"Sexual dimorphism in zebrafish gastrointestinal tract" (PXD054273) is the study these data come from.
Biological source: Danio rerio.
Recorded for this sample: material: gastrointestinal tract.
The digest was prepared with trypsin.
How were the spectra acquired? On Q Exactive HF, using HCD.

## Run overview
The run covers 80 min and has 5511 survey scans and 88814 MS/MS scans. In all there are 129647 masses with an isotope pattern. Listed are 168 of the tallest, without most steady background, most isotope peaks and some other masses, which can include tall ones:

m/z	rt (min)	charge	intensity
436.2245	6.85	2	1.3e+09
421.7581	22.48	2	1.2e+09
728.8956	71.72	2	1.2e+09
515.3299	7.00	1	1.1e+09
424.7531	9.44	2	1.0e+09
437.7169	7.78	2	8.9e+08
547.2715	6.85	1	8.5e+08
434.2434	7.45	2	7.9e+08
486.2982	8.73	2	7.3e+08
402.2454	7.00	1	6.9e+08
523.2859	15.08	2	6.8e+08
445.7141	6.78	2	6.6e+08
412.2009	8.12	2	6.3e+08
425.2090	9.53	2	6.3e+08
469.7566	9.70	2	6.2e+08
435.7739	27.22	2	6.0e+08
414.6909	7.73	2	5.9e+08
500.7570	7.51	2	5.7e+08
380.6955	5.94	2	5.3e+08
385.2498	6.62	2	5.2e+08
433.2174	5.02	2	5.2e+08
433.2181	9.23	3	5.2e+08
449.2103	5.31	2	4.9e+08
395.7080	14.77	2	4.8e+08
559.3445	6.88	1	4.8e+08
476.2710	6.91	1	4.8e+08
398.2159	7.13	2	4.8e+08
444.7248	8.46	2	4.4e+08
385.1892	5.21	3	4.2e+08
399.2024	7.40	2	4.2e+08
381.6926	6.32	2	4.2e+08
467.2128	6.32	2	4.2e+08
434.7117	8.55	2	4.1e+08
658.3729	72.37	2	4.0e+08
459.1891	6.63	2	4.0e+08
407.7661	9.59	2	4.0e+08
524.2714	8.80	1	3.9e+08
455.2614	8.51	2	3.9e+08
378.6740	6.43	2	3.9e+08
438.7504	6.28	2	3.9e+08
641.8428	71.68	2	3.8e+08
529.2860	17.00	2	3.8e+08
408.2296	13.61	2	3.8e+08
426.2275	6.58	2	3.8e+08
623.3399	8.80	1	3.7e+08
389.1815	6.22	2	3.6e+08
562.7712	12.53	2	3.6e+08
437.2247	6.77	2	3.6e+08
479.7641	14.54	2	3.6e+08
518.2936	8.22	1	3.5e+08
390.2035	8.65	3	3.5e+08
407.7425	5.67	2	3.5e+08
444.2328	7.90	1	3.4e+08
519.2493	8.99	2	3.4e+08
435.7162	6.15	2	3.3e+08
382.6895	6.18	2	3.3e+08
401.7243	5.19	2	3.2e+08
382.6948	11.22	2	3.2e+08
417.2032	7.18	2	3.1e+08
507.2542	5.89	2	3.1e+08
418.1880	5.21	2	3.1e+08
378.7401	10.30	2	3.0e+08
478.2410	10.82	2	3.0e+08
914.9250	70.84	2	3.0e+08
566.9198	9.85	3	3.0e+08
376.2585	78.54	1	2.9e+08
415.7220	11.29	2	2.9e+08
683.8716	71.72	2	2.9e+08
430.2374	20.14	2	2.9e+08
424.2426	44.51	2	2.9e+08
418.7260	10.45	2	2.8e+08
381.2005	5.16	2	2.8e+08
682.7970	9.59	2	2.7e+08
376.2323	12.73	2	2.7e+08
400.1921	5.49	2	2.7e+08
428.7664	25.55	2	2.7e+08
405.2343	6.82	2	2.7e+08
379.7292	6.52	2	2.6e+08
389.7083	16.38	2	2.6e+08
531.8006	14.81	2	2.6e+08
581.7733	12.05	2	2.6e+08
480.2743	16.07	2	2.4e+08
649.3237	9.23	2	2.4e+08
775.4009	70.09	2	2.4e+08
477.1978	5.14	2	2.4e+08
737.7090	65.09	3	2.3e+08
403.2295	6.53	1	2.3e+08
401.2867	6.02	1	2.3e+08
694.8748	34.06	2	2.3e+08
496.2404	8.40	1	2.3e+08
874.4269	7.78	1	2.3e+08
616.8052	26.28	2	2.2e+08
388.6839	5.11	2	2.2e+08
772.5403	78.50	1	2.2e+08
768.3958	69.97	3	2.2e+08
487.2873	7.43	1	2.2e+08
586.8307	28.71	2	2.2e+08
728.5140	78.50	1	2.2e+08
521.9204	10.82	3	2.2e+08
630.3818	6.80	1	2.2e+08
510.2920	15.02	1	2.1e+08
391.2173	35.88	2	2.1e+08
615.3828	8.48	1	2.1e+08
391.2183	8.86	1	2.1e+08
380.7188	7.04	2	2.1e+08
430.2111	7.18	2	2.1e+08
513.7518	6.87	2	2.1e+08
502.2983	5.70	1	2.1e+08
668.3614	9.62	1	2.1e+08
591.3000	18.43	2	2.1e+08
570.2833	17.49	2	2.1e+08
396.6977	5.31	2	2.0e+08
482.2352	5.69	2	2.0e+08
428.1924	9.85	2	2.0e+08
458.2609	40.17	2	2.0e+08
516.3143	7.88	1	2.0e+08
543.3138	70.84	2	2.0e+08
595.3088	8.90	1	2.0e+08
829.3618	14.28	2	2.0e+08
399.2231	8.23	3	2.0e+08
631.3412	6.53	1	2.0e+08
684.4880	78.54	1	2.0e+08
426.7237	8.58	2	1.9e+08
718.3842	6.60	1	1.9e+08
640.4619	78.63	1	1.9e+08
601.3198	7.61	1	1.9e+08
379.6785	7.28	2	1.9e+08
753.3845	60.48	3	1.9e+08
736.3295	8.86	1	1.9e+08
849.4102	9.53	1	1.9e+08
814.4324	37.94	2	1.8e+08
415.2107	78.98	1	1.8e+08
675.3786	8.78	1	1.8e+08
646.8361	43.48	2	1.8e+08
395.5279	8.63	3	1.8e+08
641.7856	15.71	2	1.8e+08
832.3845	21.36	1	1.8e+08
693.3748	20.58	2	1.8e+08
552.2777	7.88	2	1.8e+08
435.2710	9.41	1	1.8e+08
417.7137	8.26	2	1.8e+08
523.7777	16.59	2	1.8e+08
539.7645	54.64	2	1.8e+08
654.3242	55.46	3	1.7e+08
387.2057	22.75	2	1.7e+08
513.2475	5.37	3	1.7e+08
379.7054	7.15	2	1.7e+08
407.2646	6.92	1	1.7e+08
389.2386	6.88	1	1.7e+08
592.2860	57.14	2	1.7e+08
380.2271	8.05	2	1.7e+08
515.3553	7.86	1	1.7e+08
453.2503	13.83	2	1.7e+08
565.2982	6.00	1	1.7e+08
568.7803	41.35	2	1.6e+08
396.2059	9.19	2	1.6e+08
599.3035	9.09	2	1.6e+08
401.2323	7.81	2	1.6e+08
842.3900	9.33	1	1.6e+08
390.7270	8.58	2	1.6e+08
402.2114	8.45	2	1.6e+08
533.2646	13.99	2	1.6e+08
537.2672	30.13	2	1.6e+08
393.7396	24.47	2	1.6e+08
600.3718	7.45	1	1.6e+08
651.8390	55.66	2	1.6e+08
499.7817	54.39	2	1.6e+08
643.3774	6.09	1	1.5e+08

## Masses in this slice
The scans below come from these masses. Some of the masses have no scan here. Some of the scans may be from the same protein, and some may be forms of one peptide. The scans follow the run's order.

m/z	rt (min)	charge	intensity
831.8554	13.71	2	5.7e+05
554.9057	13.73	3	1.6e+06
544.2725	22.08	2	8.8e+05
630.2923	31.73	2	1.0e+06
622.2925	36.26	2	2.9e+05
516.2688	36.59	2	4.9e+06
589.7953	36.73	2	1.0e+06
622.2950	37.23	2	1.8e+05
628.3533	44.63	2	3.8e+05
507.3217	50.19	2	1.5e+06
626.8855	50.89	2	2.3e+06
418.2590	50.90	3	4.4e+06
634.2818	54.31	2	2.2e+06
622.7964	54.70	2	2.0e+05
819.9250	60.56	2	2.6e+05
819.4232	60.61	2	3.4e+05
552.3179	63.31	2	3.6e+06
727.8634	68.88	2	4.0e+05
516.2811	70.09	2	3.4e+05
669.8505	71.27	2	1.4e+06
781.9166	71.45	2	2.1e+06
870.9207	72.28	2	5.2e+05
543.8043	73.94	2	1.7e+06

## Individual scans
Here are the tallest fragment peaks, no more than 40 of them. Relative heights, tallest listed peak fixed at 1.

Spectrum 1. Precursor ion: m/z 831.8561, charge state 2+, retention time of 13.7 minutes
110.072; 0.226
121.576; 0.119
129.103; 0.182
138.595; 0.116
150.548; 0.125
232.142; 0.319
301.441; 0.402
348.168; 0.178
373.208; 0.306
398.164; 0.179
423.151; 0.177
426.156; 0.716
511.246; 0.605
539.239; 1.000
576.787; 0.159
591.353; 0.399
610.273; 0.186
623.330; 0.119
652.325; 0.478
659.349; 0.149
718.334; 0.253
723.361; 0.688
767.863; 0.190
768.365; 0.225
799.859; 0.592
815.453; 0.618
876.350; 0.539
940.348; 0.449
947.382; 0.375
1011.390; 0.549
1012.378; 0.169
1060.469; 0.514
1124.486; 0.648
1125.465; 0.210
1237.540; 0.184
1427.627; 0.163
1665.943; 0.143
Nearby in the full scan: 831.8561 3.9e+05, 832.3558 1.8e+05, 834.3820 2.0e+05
Potential peptides:
* AGC(cam)HIIAPSDM(ox)M(ox)DGR (90%)
Protein: Delta-aminolevulinic acid dehydratase (alad, Q568L9)
Peak labels: 110.07 [Imm-H] | 232.14 [y2] | 398.16 [a4] | 426.16 [b4] | 511.25 [a5] | 539.24 [b5] | 610.27 [y11-H2O(2+)] | 652.33 [b6] | 723.36 [b7] | 799.86 [prec-CH4SO(2+)] | 876.35 [y8-CH4SO] | 940.35 [y8] | 1011.39 [y9] | 1060.47 [y10-CH4SO] | 1124.49 [y10]

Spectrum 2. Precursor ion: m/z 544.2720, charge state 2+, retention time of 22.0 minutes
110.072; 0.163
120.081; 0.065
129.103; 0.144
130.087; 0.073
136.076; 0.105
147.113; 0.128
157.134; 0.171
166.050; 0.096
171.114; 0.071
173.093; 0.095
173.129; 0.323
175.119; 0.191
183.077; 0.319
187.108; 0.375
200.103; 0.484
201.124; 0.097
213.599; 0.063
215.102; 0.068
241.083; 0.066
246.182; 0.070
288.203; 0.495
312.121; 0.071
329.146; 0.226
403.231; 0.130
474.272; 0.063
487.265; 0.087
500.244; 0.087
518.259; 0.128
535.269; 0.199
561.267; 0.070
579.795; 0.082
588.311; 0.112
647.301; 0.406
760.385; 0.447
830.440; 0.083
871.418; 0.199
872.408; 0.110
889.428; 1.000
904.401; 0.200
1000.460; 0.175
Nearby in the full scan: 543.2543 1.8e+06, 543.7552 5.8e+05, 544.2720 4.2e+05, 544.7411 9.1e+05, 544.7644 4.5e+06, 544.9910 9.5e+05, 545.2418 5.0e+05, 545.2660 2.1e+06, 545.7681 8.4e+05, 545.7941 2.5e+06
Potential peptides:
* QEELNALDR (90%)
Protein: Triokinase/FMN cyclase (tkfc, Q08CB4)
Peak labels: 175.12 [y1] | 241.08 [b2-NH3] | 403.23 [y3] | 474.27 [y4] | 535.27 [prec-H2O(2+)] | 588.31 [y5] | 830.44 [y7]
Apparently also in the isolation window: AQEIEDDLR/2 at m/z 544.76, with 200.10 [b2] | 288.20 [y2] | 329.15 [b3] | 518.26 [y4] | 647.30 [y5] | 760.39 [y6] | 889.43 [y7]

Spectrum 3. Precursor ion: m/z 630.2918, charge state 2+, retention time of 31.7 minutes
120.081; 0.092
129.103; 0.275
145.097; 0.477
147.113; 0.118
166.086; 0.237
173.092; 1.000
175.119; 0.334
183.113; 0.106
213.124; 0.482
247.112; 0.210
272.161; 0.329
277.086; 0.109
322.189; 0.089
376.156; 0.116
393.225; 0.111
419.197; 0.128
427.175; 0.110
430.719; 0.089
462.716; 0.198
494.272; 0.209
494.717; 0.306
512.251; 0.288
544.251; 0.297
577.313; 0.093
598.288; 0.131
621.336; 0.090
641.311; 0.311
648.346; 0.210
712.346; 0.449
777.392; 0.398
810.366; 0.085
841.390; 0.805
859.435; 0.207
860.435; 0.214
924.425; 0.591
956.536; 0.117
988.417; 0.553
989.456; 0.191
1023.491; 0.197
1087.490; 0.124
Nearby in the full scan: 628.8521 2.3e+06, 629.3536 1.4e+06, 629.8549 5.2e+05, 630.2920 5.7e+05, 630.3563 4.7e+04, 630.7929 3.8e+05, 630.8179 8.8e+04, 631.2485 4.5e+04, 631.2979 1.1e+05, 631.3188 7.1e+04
Potential peptides:
* TAVM(ox)EAM(ox)TAFR (99%)
Protein: Delta-aminolevulinic acid dehydratase (alad, Q568L9)
Peak labels: 120.08 [Imm-F] | 145.10 [a2] | 173.09 [b2] | 175.12 [y1] | 247.11 [VM(ox) internal] | 272.16 [b3] | 277.09 [M(ox)E internal] | 322.19 [y2] | 376.16 [VM(ox)E internal] | 393.23 [y3] | 419.20 [b4] | 462.72 [y8-CH4SO(2+)] | 494.27 [y4] | 494.72 [y8(2+)] | 512.25 [y9-CH4SO(2+)] | 544.25 [y9(2+)] | 577.31 [y5-CH4SO] | 641.31 [y5] | 648.35 [y6-CH4SO] | 712.35 [y6] | 777.39 [y7-CH4SO] | 841.39 [y7] | 924.43 [y8-CH4SO] | 988.42 [y8] | 1023.49 [y9-CH4SO] | 1087.49 [y9]

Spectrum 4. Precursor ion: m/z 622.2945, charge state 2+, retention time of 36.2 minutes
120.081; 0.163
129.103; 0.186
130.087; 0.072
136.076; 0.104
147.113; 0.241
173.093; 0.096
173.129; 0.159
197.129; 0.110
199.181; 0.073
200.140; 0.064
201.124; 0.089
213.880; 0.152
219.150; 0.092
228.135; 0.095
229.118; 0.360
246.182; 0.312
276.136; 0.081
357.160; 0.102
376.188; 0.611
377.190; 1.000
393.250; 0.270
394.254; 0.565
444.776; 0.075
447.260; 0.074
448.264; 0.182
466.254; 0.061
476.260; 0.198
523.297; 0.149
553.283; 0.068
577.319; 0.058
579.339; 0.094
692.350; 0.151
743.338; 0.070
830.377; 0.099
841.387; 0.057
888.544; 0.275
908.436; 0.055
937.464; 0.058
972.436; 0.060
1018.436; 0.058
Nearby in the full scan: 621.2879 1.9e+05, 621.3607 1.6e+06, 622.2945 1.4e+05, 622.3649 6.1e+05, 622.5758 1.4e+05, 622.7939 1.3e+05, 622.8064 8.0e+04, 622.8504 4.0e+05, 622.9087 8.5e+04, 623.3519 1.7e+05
Relative to scan 3, the neutral mass is about 15.99 Da lighter. Recurring here: that scan's b2 and y7. Shifted by that mass: that scan's y8 to 972.44.
Potential peptides:
* TAVMEAM(ox)TAFR (85%)
* something unlisted (15%)
Protein: Delta-aminolevulinic acid dehydratase (alad, Q568L9)
Peak labels: 120.08 [Imm-F] | 173.09 [b2] | 476.26 [y4-H2O] | 841.39 [y7] | 972.44 [y8]

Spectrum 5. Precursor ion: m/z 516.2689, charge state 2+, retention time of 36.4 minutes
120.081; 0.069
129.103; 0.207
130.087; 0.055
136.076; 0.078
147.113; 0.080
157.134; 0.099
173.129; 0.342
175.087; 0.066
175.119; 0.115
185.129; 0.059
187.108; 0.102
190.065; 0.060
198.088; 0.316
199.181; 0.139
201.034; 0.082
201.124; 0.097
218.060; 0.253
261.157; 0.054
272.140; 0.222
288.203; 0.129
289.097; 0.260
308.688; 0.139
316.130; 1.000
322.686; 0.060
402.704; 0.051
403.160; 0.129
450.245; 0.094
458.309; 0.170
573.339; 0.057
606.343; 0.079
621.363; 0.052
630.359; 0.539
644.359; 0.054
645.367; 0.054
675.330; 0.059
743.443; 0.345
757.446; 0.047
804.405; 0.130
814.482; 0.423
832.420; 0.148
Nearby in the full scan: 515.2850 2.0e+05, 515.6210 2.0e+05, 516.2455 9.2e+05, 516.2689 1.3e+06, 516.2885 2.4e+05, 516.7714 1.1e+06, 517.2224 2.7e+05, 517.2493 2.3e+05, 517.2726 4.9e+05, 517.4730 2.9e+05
Potential peptides:
* GC(cam)ALGDIVAR (99%)
Protein: Triokinase/FMN cyclase (tkfc, Q08CB4)
Peak labels: 175.12 [y1] | 190.07 [a2] | 218.06 [b2] | 289.10 [b3] | 458.31 [y4] | 573.34 [y5] | 630.36 [y6] | 743.44 [y7] | 814.48 [y8]

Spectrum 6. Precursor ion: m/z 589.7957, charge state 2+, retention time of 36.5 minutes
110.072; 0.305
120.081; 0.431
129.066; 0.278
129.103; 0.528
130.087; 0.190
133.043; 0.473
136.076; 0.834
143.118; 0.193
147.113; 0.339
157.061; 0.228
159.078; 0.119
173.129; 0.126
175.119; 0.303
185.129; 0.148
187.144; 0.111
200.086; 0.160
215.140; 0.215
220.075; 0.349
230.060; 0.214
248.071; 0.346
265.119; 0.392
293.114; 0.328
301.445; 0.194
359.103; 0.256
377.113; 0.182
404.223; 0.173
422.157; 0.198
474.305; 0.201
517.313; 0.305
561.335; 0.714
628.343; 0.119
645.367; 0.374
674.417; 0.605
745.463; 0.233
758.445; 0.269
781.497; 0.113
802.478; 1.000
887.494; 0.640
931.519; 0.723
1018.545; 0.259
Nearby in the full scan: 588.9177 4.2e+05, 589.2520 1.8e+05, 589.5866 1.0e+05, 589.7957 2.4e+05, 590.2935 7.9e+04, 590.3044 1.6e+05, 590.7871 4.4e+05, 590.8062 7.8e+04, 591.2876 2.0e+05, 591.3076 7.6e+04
Potential peptides:
* C(cam)SEGALSSVIR (99%)
Protein: Triokinase/FMN cyclase (tkfc, Q08CB4)
Peak labels: 129.07 [GA internal] | 133.04 [a1] | 175.12 [y1] | 185.13 [AL internal] | 220.08 [a2] | 230.06 [b2-H2O] | 248.07 [b2] | 359.10 [b3-H2O] | 377.11 [b3] | 474.31 [y4] | 561.34 [y5] | 674.42 [y6] | 745.46 [y7] | 802.48 [y8] | 931.52 [y9] | 1018.55 [y10]
Apparently also in the isolation window: YEELQITAGR/2 at m/z 590.30, with 293.11 [b2] | 404.22 [y4] | 422.16 [b3] | 517.31 [y5] | 645.37 [y6] | 887.49 [y8]

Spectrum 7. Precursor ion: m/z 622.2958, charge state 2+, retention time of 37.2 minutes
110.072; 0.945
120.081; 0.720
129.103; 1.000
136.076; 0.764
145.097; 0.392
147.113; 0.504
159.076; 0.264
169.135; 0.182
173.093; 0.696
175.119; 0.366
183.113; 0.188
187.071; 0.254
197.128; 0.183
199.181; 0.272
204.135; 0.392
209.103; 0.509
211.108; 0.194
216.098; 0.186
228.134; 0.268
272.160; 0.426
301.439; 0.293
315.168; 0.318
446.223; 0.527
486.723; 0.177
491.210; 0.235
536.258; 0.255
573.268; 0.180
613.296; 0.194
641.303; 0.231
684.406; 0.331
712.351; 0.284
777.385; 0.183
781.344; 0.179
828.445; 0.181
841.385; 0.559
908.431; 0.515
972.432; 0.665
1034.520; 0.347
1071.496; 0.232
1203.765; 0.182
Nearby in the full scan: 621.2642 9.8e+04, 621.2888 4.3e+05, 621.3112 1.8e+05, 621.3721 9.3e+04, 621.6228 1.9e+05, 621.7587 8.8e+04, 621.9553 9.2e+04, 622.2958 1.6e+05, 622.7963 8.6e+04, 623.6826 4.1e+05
The same precursor as scan 4. Recurring here: scan 4's b2, y7 and y8.
Potential peptides:
* TAVMEAM(ox)TAFR (99%)
Protein: Delta-aminolevulinic acid dehydratase (alad, Q568L9)
Peak labels: 120.08 [Imm-F] | 145.10 [a2] | 173.09 [b2] | 175.12 [y1] | 272.16 [b3] | 486.72 [y8(2+)] | 536.26 [y9(2+)] | 613.30 [prec-H2O(2+)] | 641.30 [y5] | 712.35 [y6] | 777.39 [y7-CH4SO] | 841.39 [y7] | 908.43 [y8-CH4SO] | 972.43 [y8] | 1071.50 [y9]

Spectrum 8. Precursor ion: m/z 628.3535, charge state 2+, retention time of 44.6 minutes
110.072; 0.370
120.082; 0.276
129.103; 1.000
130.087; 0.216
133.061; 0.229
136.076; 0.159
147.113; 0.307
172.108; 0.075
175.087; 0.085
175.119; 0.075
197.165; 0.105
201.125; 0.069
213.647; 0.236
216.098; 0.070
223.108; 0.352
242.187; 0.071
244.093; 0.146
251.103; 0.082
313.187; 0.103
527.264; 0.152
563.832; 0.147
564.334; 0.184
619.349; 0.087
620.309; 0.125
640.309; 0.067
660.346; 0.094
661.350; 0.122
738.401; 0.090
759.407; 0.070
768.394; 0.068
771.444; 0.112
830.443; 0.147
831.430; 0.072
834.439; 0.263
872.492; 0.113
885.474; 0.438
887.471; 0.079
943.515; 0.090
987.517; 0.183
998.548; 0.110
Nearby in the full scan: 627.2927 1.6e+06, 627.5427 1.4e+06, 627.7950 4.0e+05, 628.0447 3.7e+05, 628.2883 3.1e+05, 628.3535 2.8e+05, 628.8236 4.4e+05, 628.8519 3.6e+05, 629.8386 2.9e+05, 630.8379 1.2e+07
Potential peptides:
* QALIANDLGNKV (70%)
* something unlisted (30%)
Protein: Delta-aminolevulinic acid dehydratase (alad, Q568L9), if the peptide is right
Peak labels: 172.11 [a2] | 313.19 [b3] | 564.33 [y11(2+)] | 619.35 [prec-H2O(2+)] | 759.41 [y7] | 830.44 [y8] | 943.52 [y9]

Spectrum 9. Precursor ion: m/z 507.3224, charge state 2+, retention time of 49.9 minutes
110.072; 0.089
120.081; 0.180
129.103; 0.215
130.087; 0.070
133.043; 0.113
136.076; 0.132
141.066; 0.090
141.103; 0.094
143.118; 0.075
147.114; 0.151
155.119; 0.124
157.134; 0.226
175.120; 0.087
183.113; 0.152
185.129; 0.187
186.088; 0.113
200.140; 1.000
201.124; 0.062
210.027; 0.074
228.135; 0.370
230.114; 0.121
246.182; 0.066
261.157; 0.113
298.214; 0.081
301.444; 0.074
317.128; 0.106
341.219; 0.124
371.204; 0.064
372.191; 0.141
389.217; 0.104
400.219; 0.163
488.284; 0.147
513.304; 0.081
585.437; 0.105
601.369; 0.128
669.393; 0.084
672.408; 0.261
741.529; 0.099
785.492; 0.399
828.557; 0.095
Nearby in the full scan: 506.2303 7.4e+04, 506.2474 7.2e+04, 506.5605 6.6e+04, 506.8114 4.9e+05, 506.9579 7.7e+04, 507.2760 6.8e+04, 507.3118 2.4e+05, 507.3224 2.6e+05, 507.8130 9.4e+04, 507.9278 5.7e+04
Potential peptides:
* GGASGVLLIVK (90%)
Protein: Triokinase/FMN cyclase (tkfc, Q08CB4)
Peak labels: 129.10 [y1-H2O] | 130.09 [y1-NH3] | 147.11 [y1] | 186.09 [b3] | 246.18 [y2] | 585.44 [y5] | 741.53 [y7] | 828.56 [y8]

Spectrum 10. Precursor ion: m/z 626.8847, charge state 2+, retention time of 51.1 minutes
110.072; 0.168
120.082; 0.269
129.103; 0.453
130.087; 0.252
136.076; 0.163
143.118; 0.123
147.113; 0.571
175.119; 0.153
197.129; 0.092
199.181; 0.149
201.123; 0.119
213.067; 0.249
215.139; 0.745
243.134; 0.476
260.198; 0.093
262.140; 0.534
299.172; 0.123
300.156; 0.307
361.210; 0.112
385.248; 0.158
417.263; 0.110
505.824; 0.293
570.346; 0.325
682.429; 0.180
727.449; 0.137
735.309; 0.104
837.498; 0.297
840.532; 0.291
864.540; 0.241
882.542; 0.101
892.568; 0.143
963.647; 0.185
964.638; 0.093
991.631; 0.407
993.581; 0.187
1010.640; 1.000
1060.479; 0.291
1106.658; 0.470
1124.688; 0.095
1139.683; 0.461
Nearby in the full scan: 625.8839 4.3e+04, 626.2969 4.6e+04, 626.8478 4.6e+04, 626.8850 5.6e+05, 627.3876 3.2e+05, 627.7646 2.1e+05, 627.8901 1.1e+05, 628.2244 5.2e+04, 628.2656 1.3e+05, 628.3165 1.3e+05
Potential peptides:
* IEGLLRPLVDK (99%)
Protein: Delta-aminolevulinic acid dehydratase (alad, Q568L9)
Peak labels: 129.10 [y1-H2O] | 130.09 [y1-NH3] | 147.11 [y1] | 215.14 [a2] | 243.13 [b2] | 262.14 [y2] | 300.16 [b3] | 361.21 [y3] | 505.82 [y9(2+)] | 570.35 [y10(2+)] | 682.43 [b6] | 727.45 [y6] | 840.53 [y7] | 892.57 [b8] | 991.63 [b9] | 1010.64 [y9] | 1106.66 [b10] | 1139.68 [y10]

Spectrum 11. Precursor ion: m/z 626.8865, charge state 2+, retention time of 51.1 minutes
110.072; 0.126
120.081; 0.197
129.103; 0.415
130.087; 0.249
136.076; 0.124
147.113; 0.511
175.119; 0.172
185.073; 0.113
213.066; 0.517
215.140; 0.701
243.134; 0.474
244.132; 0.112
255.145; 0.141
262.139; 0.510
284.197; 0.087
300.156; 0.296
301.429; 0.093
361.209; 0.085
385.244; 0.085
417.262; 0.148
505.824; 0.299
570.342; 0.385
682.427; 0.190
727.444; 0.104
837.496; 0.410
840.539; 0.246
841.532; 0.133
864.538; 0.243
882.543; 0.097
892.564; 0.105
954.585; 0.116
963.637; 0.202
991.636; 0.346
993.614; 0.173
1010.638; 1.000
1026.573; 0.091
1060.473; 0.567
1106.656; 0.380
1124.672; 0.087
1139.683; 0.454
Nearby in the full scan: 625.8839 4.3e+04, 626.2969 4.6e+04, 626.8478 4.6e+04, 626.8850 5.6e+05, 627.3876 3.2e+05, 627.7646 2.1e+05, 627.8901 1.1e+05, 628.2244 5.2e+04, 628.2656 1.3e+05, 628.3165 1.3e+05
Same precursor as scan 10 and at about the same time. Recurring here: that scan's y2, y3, y6, y7, y9, y9(2+), y10 and y10(2+).
Potential peptides:
* IEGLLRPLVDK (99%)
Protein: Delta-aminolevulinic acid dehydratase (alad, Q568L9)
Peak labels: 129.10 [y1-H2O] | 130.09 [y1-NH3] | 147.11 [y1] | 215.14 [a2] | 243.13 [b2] | 244.13 [y2-H2O] | 262.14 [y2] | 284.20 [GLL internal] | 300.16 [b3] | 361.21 [y3] | 505.82 [y9(2+)] | 570.34 [y10(2+)] | 682.43 [b6] | 727.44 [y6] | 840.54 [y7] | 892.56 [b8] | 963.64 [a9] | 991.64 [b9] | 993.61 [y9-NH3] | 1010.64 [y9] | 1106.66 [b10] | 1139.68 [y10]

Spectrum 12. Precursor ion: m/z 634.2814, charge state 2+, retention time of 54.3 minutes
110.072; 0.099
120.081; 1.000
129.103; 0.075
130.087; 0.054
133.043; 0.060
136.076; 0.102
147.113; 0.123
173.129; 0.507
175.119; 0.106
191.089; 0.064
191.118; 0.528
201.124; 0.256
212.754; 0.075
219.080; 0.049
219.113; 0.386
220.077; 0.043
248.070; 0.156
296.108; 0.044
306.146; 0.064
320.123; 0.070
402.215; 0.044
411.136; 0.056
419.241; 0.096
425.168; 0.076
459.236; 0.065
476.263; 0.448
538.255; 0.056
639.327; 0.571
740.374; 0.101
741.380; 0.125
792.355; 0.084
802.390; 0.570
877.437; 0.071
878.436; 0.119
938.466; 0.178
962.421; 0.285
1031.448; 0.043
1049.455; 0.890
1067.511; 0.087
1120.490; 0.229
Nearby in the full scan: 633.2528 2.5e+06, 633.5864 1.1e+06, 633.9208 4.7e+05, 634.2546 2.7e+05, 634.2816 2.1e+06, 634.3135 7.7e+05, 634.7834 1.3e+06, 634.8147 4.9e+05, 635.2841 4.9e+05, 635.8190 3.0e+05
Potential peptides:
* FASC(cam)YYGPFR (99%)
Protein: Delta-aminolevulinic acid dehydratase (alad, Q568L9)
Peak labels: 120.08 [Imm-F] | 133.04 [Imm-C(cam)] | 136.08 [Imm-Y] | 175.12 [y1] | 191.12 [a2] | 219.11 [b2] | 220.08 [SC(cam)-CO internal] | 248.07 [SC(cam) internal] | 306.15 [b3] | 402.22 [y3-NH3] | 411.14 [SC(cam)Y internal] | 419.24 [y3] | 459.24 [y4-NH3] | 476.26 [y4] | 639.33 [y5] | 802.39 [y6] | 962.42 [y7] | 1031.45 [y8-H2O] | 1049.46 [y8] | 1120.49 [y9]

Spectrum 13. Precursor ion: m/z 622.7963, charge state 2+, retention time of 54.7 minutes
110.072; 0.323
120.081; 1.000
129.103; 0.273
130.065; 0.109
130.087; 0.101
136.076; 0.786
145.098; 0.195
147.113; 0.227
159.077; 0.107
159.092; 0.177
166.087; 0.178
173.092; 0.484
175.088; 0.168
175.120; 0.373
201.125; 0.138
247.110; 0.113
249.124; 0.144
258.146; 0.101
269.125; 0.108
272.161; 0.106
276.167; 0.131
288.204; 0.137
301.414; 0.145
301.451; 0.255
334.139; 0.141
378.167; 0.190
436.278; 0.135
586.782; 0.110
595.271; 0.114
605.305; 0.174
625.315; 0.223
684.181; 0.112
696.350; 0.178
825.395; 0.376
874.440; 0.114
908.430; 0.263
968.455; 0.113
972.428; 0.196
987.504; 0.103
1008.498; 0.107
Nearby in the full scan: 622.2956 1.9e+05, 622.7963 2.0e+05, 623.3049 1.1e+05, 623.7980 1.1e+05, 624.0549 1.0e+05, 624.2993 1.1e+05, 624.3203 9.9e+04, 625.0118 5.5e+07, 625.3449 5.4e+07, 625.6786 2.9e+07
Potential peptides:
* TAVM(ox)EAMTAFR selected as M+1 (99%)
Protein: Delta-aminolevulinic acid dehydratase (alad, Q568L9)
Peak labels: 120.08 [Imm-F] | 145.10 [a2] | 173.09 [b2] | 175.12 [y1] | 272.16 [b3] | 625.32 [y5] | 696.35 [y6] | 825.40 [y7] | 908.43 [y8-CH4SO] | 972.43 [y8]

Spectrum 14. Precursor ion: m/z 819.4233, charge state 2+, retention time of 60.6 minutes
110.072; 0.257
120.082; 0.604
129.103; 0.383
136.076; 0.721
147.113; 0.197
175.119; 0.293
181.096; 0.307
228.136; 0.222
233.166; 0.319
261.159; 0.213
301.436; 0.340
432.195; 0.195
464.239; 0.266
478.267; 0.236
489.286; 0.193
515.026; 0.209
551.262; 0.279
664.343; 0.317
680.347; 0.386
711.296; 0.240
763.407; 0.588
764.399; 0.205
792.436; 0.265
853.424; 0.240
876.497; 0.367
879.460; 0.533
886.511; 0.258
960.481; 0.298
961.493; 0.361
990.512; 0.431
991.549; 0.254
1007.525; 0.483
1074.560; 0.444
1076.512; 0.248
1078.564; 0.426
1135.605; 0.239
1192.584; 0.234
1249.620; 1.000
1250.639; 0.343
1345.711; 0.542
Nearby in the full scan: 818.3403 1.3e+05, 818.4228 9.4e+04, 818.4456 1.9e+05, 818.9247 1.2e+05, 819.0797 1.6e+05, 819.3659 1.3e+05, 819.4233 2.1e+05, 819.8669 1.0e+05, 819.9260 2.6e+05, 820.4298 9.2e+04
Potential peptides:
* FLQGGGAGASGFVSNLR (99%)
Protein: ATP-binding cassette sub-family B member 6 (abcb6a, F1QCK2)
Peak labels: 120.08 [Imm-F] | 175.12 [y1] | 228.14 [NL internal] | 233.17 [a2] | 261.16 [b2] | 489.29 [y4] | 680.35 [y15-H2O(2+)] | 792.44 [y7] | 879.46 [y8] | 990.51 [y10-NH3] | 1007.53 [y10] | 1078.56 [y11] | 1135.61 [y12] | 1192.58 [y13] | 1249.62 [y14]

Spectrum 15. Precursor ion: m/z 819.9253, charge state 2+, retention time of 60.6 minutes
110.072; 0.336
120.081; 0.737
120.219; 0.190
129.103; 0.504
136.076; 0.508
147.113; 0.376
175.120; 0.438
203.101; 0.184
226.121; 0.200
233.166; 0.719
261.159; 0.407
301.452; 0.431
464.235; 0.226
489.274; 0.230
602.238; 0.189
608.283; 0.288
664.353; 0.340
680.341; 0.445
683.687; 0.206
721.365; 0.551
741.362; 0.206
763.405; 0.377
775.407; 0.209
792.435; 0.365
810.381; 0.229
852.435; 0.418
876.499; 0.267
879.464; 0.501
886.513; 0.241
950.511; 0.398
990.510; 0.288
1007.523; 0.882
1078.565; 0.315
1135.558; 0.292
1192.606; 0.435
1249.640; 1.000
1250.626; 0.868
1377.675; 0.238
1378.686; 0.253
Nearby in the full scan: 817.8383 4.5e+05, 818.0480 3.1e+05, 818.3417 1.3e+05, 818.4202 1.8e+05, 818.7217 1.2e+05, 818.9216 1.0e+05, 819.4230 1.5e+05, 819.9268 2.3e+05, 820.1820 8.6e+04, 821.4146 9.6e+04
Potential peptides:
* FLQGGGAGASGFVSNLR selected as M+1 (99%)
Protein: ATP-binding cassette sub-family B member 6 (abcb6a, F1QCK2)
Peak labels: 120.08 [Imm-F] | 175.12 [y1] | 233.17 [a2] | 261.16 [b2] | 489.27 [y4] | 680.34 [y15-H2O(2+)] | 741.36 [b9-H2O] | 775.41 [y7-NH3] | 792.44 [y7] | 879.46 [y8] | 950.51 [y9] | 990.51 [y10-NH3] | 1007.52 [y10] | 1078.57 [y11] | 1192.61 [y13] | 1249.64 [y14] | 1377.68 [y15] | 1378.69 [y15 M+1]

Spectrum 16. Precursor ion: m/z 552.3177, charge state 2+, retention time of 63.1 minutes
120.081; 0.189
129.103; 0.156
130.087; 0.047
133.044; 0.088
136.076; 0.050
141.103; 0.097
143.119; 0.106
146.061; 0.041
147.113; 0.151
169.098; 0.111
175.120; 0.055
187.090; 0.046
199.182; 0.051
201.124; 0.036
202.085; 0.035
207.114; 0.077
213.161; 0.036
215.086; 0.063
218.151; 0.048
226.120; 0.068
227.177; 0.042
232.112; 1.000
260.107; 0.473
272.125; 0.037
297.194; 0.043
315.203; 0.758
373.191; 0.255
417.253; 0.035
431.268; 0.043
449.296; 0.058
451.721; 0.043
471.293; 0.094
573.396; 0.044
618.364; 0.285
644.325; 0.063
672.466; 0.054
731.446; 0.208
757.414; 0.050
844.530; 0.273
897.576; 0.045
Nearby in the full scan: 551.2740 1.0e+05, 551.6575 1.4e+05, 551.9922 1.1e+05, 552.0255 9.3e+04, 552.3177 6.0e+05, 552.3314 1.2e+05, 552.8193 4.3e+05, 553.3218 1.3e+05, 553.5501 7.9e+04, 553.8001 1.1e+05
Potential peptides:
* C(cam)VLIFGVPAK (99%)
Protein: Delta-aminolevulinic acid dehydratase (alad, Q568L9)
Peak labels: 120.08 [Imm-F] | 129.10 [y1-H2O] | 130.09 [y1-NH3] | 133.04 [a1] | 141.10 [PA-CO internal] | 147.11 [y1] | 169.10 [PA internal] | 199.18 [LI-CO internal] | 201.12 [y2-NH3] | 213.16 [VL internal] | 218.15 [y2] | 227.18 [LI internal] | 232.11 [a2] | 260.11 [b2] | 297.19 [y3-H2O] | 315.20 [y3] | 373.19 [b3] | 417.25 [IFGV internal] | 431.27 [LIFG internal] | 471.29 [y5] | 618.36 [y6] | 731.45 [y7] | 844.53 [y8]

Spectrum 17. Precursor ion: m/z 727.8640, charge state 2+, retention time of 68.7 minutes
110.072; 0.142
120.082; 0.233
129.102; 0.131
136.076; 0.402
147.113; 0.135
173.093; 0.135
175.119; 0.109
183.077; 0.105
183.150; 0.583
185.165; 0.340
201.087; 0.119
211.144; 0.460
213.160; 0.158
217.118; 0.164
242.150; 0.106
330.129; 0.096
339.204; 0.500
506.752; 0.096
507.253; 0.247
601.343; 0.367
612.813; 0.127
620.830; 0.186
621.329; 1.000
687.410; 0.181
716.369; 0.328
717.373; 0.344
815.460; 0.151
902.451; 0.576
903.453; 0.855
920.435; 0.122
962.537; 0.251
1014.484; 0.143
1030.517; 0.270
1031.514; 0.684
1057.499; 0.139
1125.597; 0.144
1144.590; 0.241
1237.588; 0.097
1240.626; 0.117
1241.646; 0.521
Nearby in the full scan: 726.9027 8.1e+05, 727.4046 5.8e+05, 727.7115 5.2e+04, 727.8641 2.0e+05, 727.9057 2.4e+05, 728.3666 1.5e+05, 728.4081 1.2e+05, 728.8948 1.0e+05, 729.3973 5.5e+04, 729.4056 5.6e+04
Potential peptides:
* EAEYFQLQDLAK (99%)
Protein: Potassium channel tetramerisation domain-containing 12.2 (kctd12.2, Q561T3)
Peak labels: 120.08 [Imm-F] | 129.10 [y1-H2O] | 136.08 [Imm-Y] | 147.11 [y1] | 173.09 [a2] | 183.08 [b2-H2O] | 201.09 [b2] | 330.13 [b3] | 687.41 [y6] | 815.46 [y7] | 962.54 [y8] | 1125.60 [y9] | 1237.59 [b10]

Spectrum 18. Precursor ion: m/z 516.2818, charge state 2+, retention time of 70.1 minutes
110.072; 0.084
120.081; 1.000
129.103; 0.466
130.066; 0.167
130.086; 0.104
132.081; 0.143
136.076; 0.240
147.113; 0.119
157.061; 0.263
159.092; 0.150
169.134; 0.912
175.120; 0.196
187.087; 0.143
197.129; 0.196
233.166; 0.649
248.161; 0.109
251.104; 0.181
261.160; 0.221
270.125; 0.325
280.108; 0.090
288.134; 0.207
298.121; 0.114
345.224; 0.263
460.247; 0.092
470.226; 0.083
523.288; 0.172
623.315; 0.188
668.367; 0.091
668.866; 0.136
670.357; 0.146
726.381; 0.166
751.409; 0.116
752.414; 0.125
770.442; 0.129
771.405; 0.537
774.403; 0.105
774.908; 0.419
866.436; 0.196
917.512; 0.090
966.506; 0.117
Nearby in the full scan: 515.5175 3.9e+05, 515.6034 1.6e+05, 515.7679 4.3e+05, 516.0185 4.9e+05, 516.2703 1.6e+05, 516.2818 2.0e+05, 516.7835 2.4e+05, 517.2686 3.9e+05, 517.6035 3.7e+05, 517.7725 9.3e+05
Potential peptides:
* FLTFAGFTK (99%)
Protein: Arf-GAP with SH3 domain, ANK repeat and PH domain-containing protein 2b isoform X1 (asap2b, A0AC58I3M9)
Peak labels: 120.08 [Imm-F] | 129.10 [y1-H2O] | 130.09 [y1-NH3] | 147.11 [y1] | 233.17 [a2] | 248.16 [y2] | 261.16 [b2] | 523.29 [y5] | 670.36 [y6] | 771.41 [y7]

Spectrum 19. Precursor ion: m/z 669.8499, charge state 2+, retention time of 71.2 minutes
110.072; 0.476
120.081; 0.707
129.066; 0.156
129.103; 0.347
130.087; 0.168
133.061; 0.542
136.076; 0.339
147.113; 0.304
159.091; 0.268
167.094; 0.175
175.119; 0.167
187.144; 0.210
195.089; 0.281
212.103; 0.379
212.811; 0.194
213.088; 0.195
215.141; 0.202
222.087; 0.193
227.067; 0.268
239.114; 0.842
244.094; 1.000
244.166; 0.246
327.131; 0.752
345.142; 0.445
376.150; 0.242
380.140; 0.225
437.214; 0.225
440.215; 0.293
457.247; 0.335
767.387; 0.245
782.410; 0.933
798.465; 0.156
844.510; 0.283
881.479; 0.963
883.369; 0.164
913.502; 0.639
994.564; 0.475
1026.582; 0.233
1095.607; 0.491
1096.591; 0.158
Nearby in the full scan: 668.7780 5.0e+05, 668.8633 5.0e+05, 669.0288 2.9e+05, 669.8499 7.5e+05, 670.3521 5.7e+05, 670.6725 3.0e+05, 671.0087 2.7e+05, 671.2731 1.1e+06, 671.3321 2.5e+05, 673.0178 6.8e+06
Potential peptides:
* DQTLVLPDYFK (99%)
Protein: Potassium channel tetramerisation domain-containing 12.2 (kctd12.2, Q561T3)
Peak labels: 120.08 [Imm-F] | 129.10 [y1-H2O] | 130.09 [y1-NH3] | 136.08 [Imm-Y] | 147.11 [y1] | 187.14 [TL-CO internal] | 213.09 [PD internal] | 215.14 [TL internal] | 227.07 [b2-NH3] | 244.09 [b2] | 327.13 [b3-H2O] | 345.14 [b3] | 376.15 [PDY internal] | 440.22 [b4-H2O] | 457.25 [y3] | 782.41 [y6] | 881.48 [y7] | 994.56 [y8] | 1095.61 [y9]

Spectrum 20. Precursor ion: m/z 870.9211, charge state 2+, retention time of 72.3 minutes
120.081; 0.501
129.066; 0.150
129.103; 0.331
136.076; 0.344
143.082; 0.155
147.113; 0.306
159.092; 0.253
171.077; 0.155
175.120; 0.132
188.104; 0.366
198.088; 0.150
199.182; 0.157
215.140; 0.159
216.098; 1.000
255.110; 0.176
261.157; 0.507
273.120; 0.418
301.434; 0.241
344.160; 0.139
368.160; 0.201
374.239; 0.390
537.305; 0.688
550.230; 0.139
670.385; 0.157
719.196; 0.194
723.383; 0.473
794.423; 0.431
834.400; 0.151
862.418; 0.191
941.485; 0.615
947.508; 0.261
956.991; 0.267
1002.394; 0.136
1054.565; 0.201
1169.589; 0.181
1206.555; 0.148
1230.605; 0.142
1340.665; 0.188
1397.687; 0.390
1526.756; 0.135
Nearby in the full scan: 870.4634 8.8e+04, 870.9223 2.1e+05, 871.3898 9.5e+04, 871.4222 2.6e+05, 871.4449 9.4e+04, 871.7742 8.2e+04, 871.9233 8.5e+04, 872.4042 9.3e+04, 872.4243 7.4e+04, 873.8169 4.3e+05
Potential peptides:
* NTGAGGNDIFAWYLNK (99%)
Protein: Si:dkey-30j10.5 (si:dkey-30j10.5, E9QED5)
Peak labels: 120.08 [Imm-F] | 129.07 [GA internal] | 129.10 [y1-H2O] | 136.08 [Imm-Y] | 147.11 [y1] | 159.09 [Imm-W] | 188.10 [a2] | 198.09 [b2-H2O] | 216.10 [b2] | 255.11 [b3-H2O] | 261.16 [y2] | 273.12 [b3] | 344.16 [b4] | 374.24 [y3] | 537.31 [y4] | 723.38 [y5] | 794.42 [y6] | 862.42 [prec-NH3(2+)] | 941.49 [y7] | 1054.57 [y8] | 1169.59 [y9] | 1340.67 [y11] | 1397.69 [y12]

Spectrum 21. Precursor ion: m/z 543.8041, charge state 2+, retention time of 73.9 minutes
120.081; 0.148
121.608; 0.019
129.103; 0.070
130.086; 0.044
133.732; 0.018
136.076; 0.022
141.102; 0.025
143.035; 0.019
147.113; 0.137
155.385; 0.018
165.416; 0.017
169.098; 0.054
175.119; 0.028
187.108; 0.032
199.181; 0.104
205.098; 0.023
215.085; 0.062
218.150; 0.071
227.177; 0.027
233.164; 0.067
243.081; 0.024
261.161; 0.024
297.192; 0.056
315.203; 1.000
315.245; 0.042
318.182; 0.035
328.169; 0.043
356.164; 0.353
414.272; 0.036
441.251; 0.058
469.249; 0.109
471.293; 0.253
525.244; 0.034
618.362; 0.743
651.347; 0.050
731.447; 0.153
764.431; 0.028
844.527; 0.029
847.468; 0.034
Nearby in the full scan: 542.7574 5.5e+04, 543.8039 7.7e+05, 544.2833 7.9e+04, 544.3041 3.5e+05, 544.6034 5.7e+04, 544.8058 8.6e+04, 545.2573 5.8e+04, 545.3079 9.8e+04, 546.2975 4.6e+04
Relative to scan 16, the neutral mass is about 17.03 Da lighter. Shared peaks include scan 16's y1, y2, y3, y5, y6, y7 and y8. Shifted by that mass: scan 16's b2 to 243.08, b3 to 356.16.
Potential peptides:
* C(pyrocam)VLIFGVPAK (75%)
* something unlisted (25%)
Protein: Delta-aminolevulinic acid dehydratase (alad, Q568L9), if the peptide is right
Peak labels: 120.08 [Imm-F] | 129.10 [y1-H2O] | 130.09 [y1-NH3] | 141.10 [PA-CO internal] | 147.11 [y1] | 169.10 [PA internal] | 199.18 [LI-CO internal] | 205.10 [FG internal] | 215.09 [a2] | 218.15 [y2] | 227.18 [LI internal] | 233.16 [IF-CO internal] | 243.08 [b2] | 261.16 [IF internal] | 297.19 [y3-H2O] | 315.20 [y3] | 318.18 [IFG internal] | 328.17 [a3] | 356.16 [b3] | 414.27 [y4] | 441.25 [a4] | 469.25 [b4] | 471.29 [y5] | 618.36 [y6] | 731.45 [y7] | 844.53 [y8]

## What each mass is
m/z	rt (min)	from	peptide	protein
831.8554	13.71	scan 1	AGC(cam)HIIAPSDM(ox)M(ox)DGR	alad
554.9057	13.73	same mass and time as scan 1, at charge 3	AGC(cam)HIIAPSDM(ox)M(ox)DGR	alad
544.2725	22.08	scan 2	QEELNALDR	tkfc
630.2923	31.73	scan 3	TAVM(ox)EAM(ox)TAFR	alad
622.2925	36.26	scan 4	TAVMEAM(ox)TAFR	alad
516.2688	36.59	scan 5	GC(cam)ALGDIVAR	tkfc
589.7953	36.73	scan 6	C(cam)SEGALSSVIR	tkfc
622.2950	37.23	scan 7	TAVMEAM(ox)TAFR	alad
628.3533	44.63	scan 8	QALIANDLGNKV (uncertain)	alad, if the peptide is right
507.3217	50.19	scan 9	GGASGVLLIVK	tkfc
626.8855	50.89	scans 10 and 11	IEGLLRPLVDK	alad
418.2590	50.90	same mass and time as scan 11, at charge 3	IEGLLRPLVDK	alad
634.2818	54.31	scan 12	FASC(cam)YYGPFR	alad
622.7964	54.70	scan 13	TAVM(ox)EAMTAFR selected as M+1	alad
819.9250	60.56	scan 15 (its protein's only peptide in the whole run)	FLQGGGAGASGFVSNLR selected as M+1	abcb6a (rests on one peptide)
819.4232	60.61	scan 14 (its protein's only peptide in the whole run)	FLQGGGAGASGFVSNLR	abcb6a (rests on one peptide)
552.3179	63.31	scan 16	C(cam)VLIFGVPAK	alad
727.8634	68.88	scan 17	EAEYFQLQDLAK	kctd12.2
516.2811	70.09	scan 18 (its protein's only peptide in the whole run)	FLTFAGFTK	asap2b (rests on one peptide)
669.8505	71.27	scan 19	DQTLVLPDYFK	kctd12.2
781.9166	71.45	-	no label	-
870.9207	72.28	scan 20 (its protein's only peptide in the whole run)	NTGAGGNDIFAWYLNK	si:dkey-30j10.5 (rests on one peptide)
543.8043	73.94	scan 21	C(pyrocam)VLIFGVPAK (uncertain)	alad, if the peptide is right

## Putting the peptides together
- Scans 1, 3, 4, 7, 10, 11, 12, 13 and 16: 5 peptides of Delta-aminolevulinic acid dehydratase (alad, Q568L9). These scans cover residues 63-73, 77-86, 162-176, 202-211 and 300-310 of its 331 residues. Scans 8 and 21 may belong here too.
- Scans 2, 5, 6 and 9: 4 peptides of Triokinase/FMN cyclase (tkfc, Q08CB4). These scans cover residues 100-110, 172-181, 365-375 and 389-397 of its 576 residues.
- Scans 17 and 19: 2 peptides of Potassium channel tetramerisation domain-containing 12.2 (kctd12.2, Q561T3). These scans cover residues 79-89 and 97-108 of its 271 residues.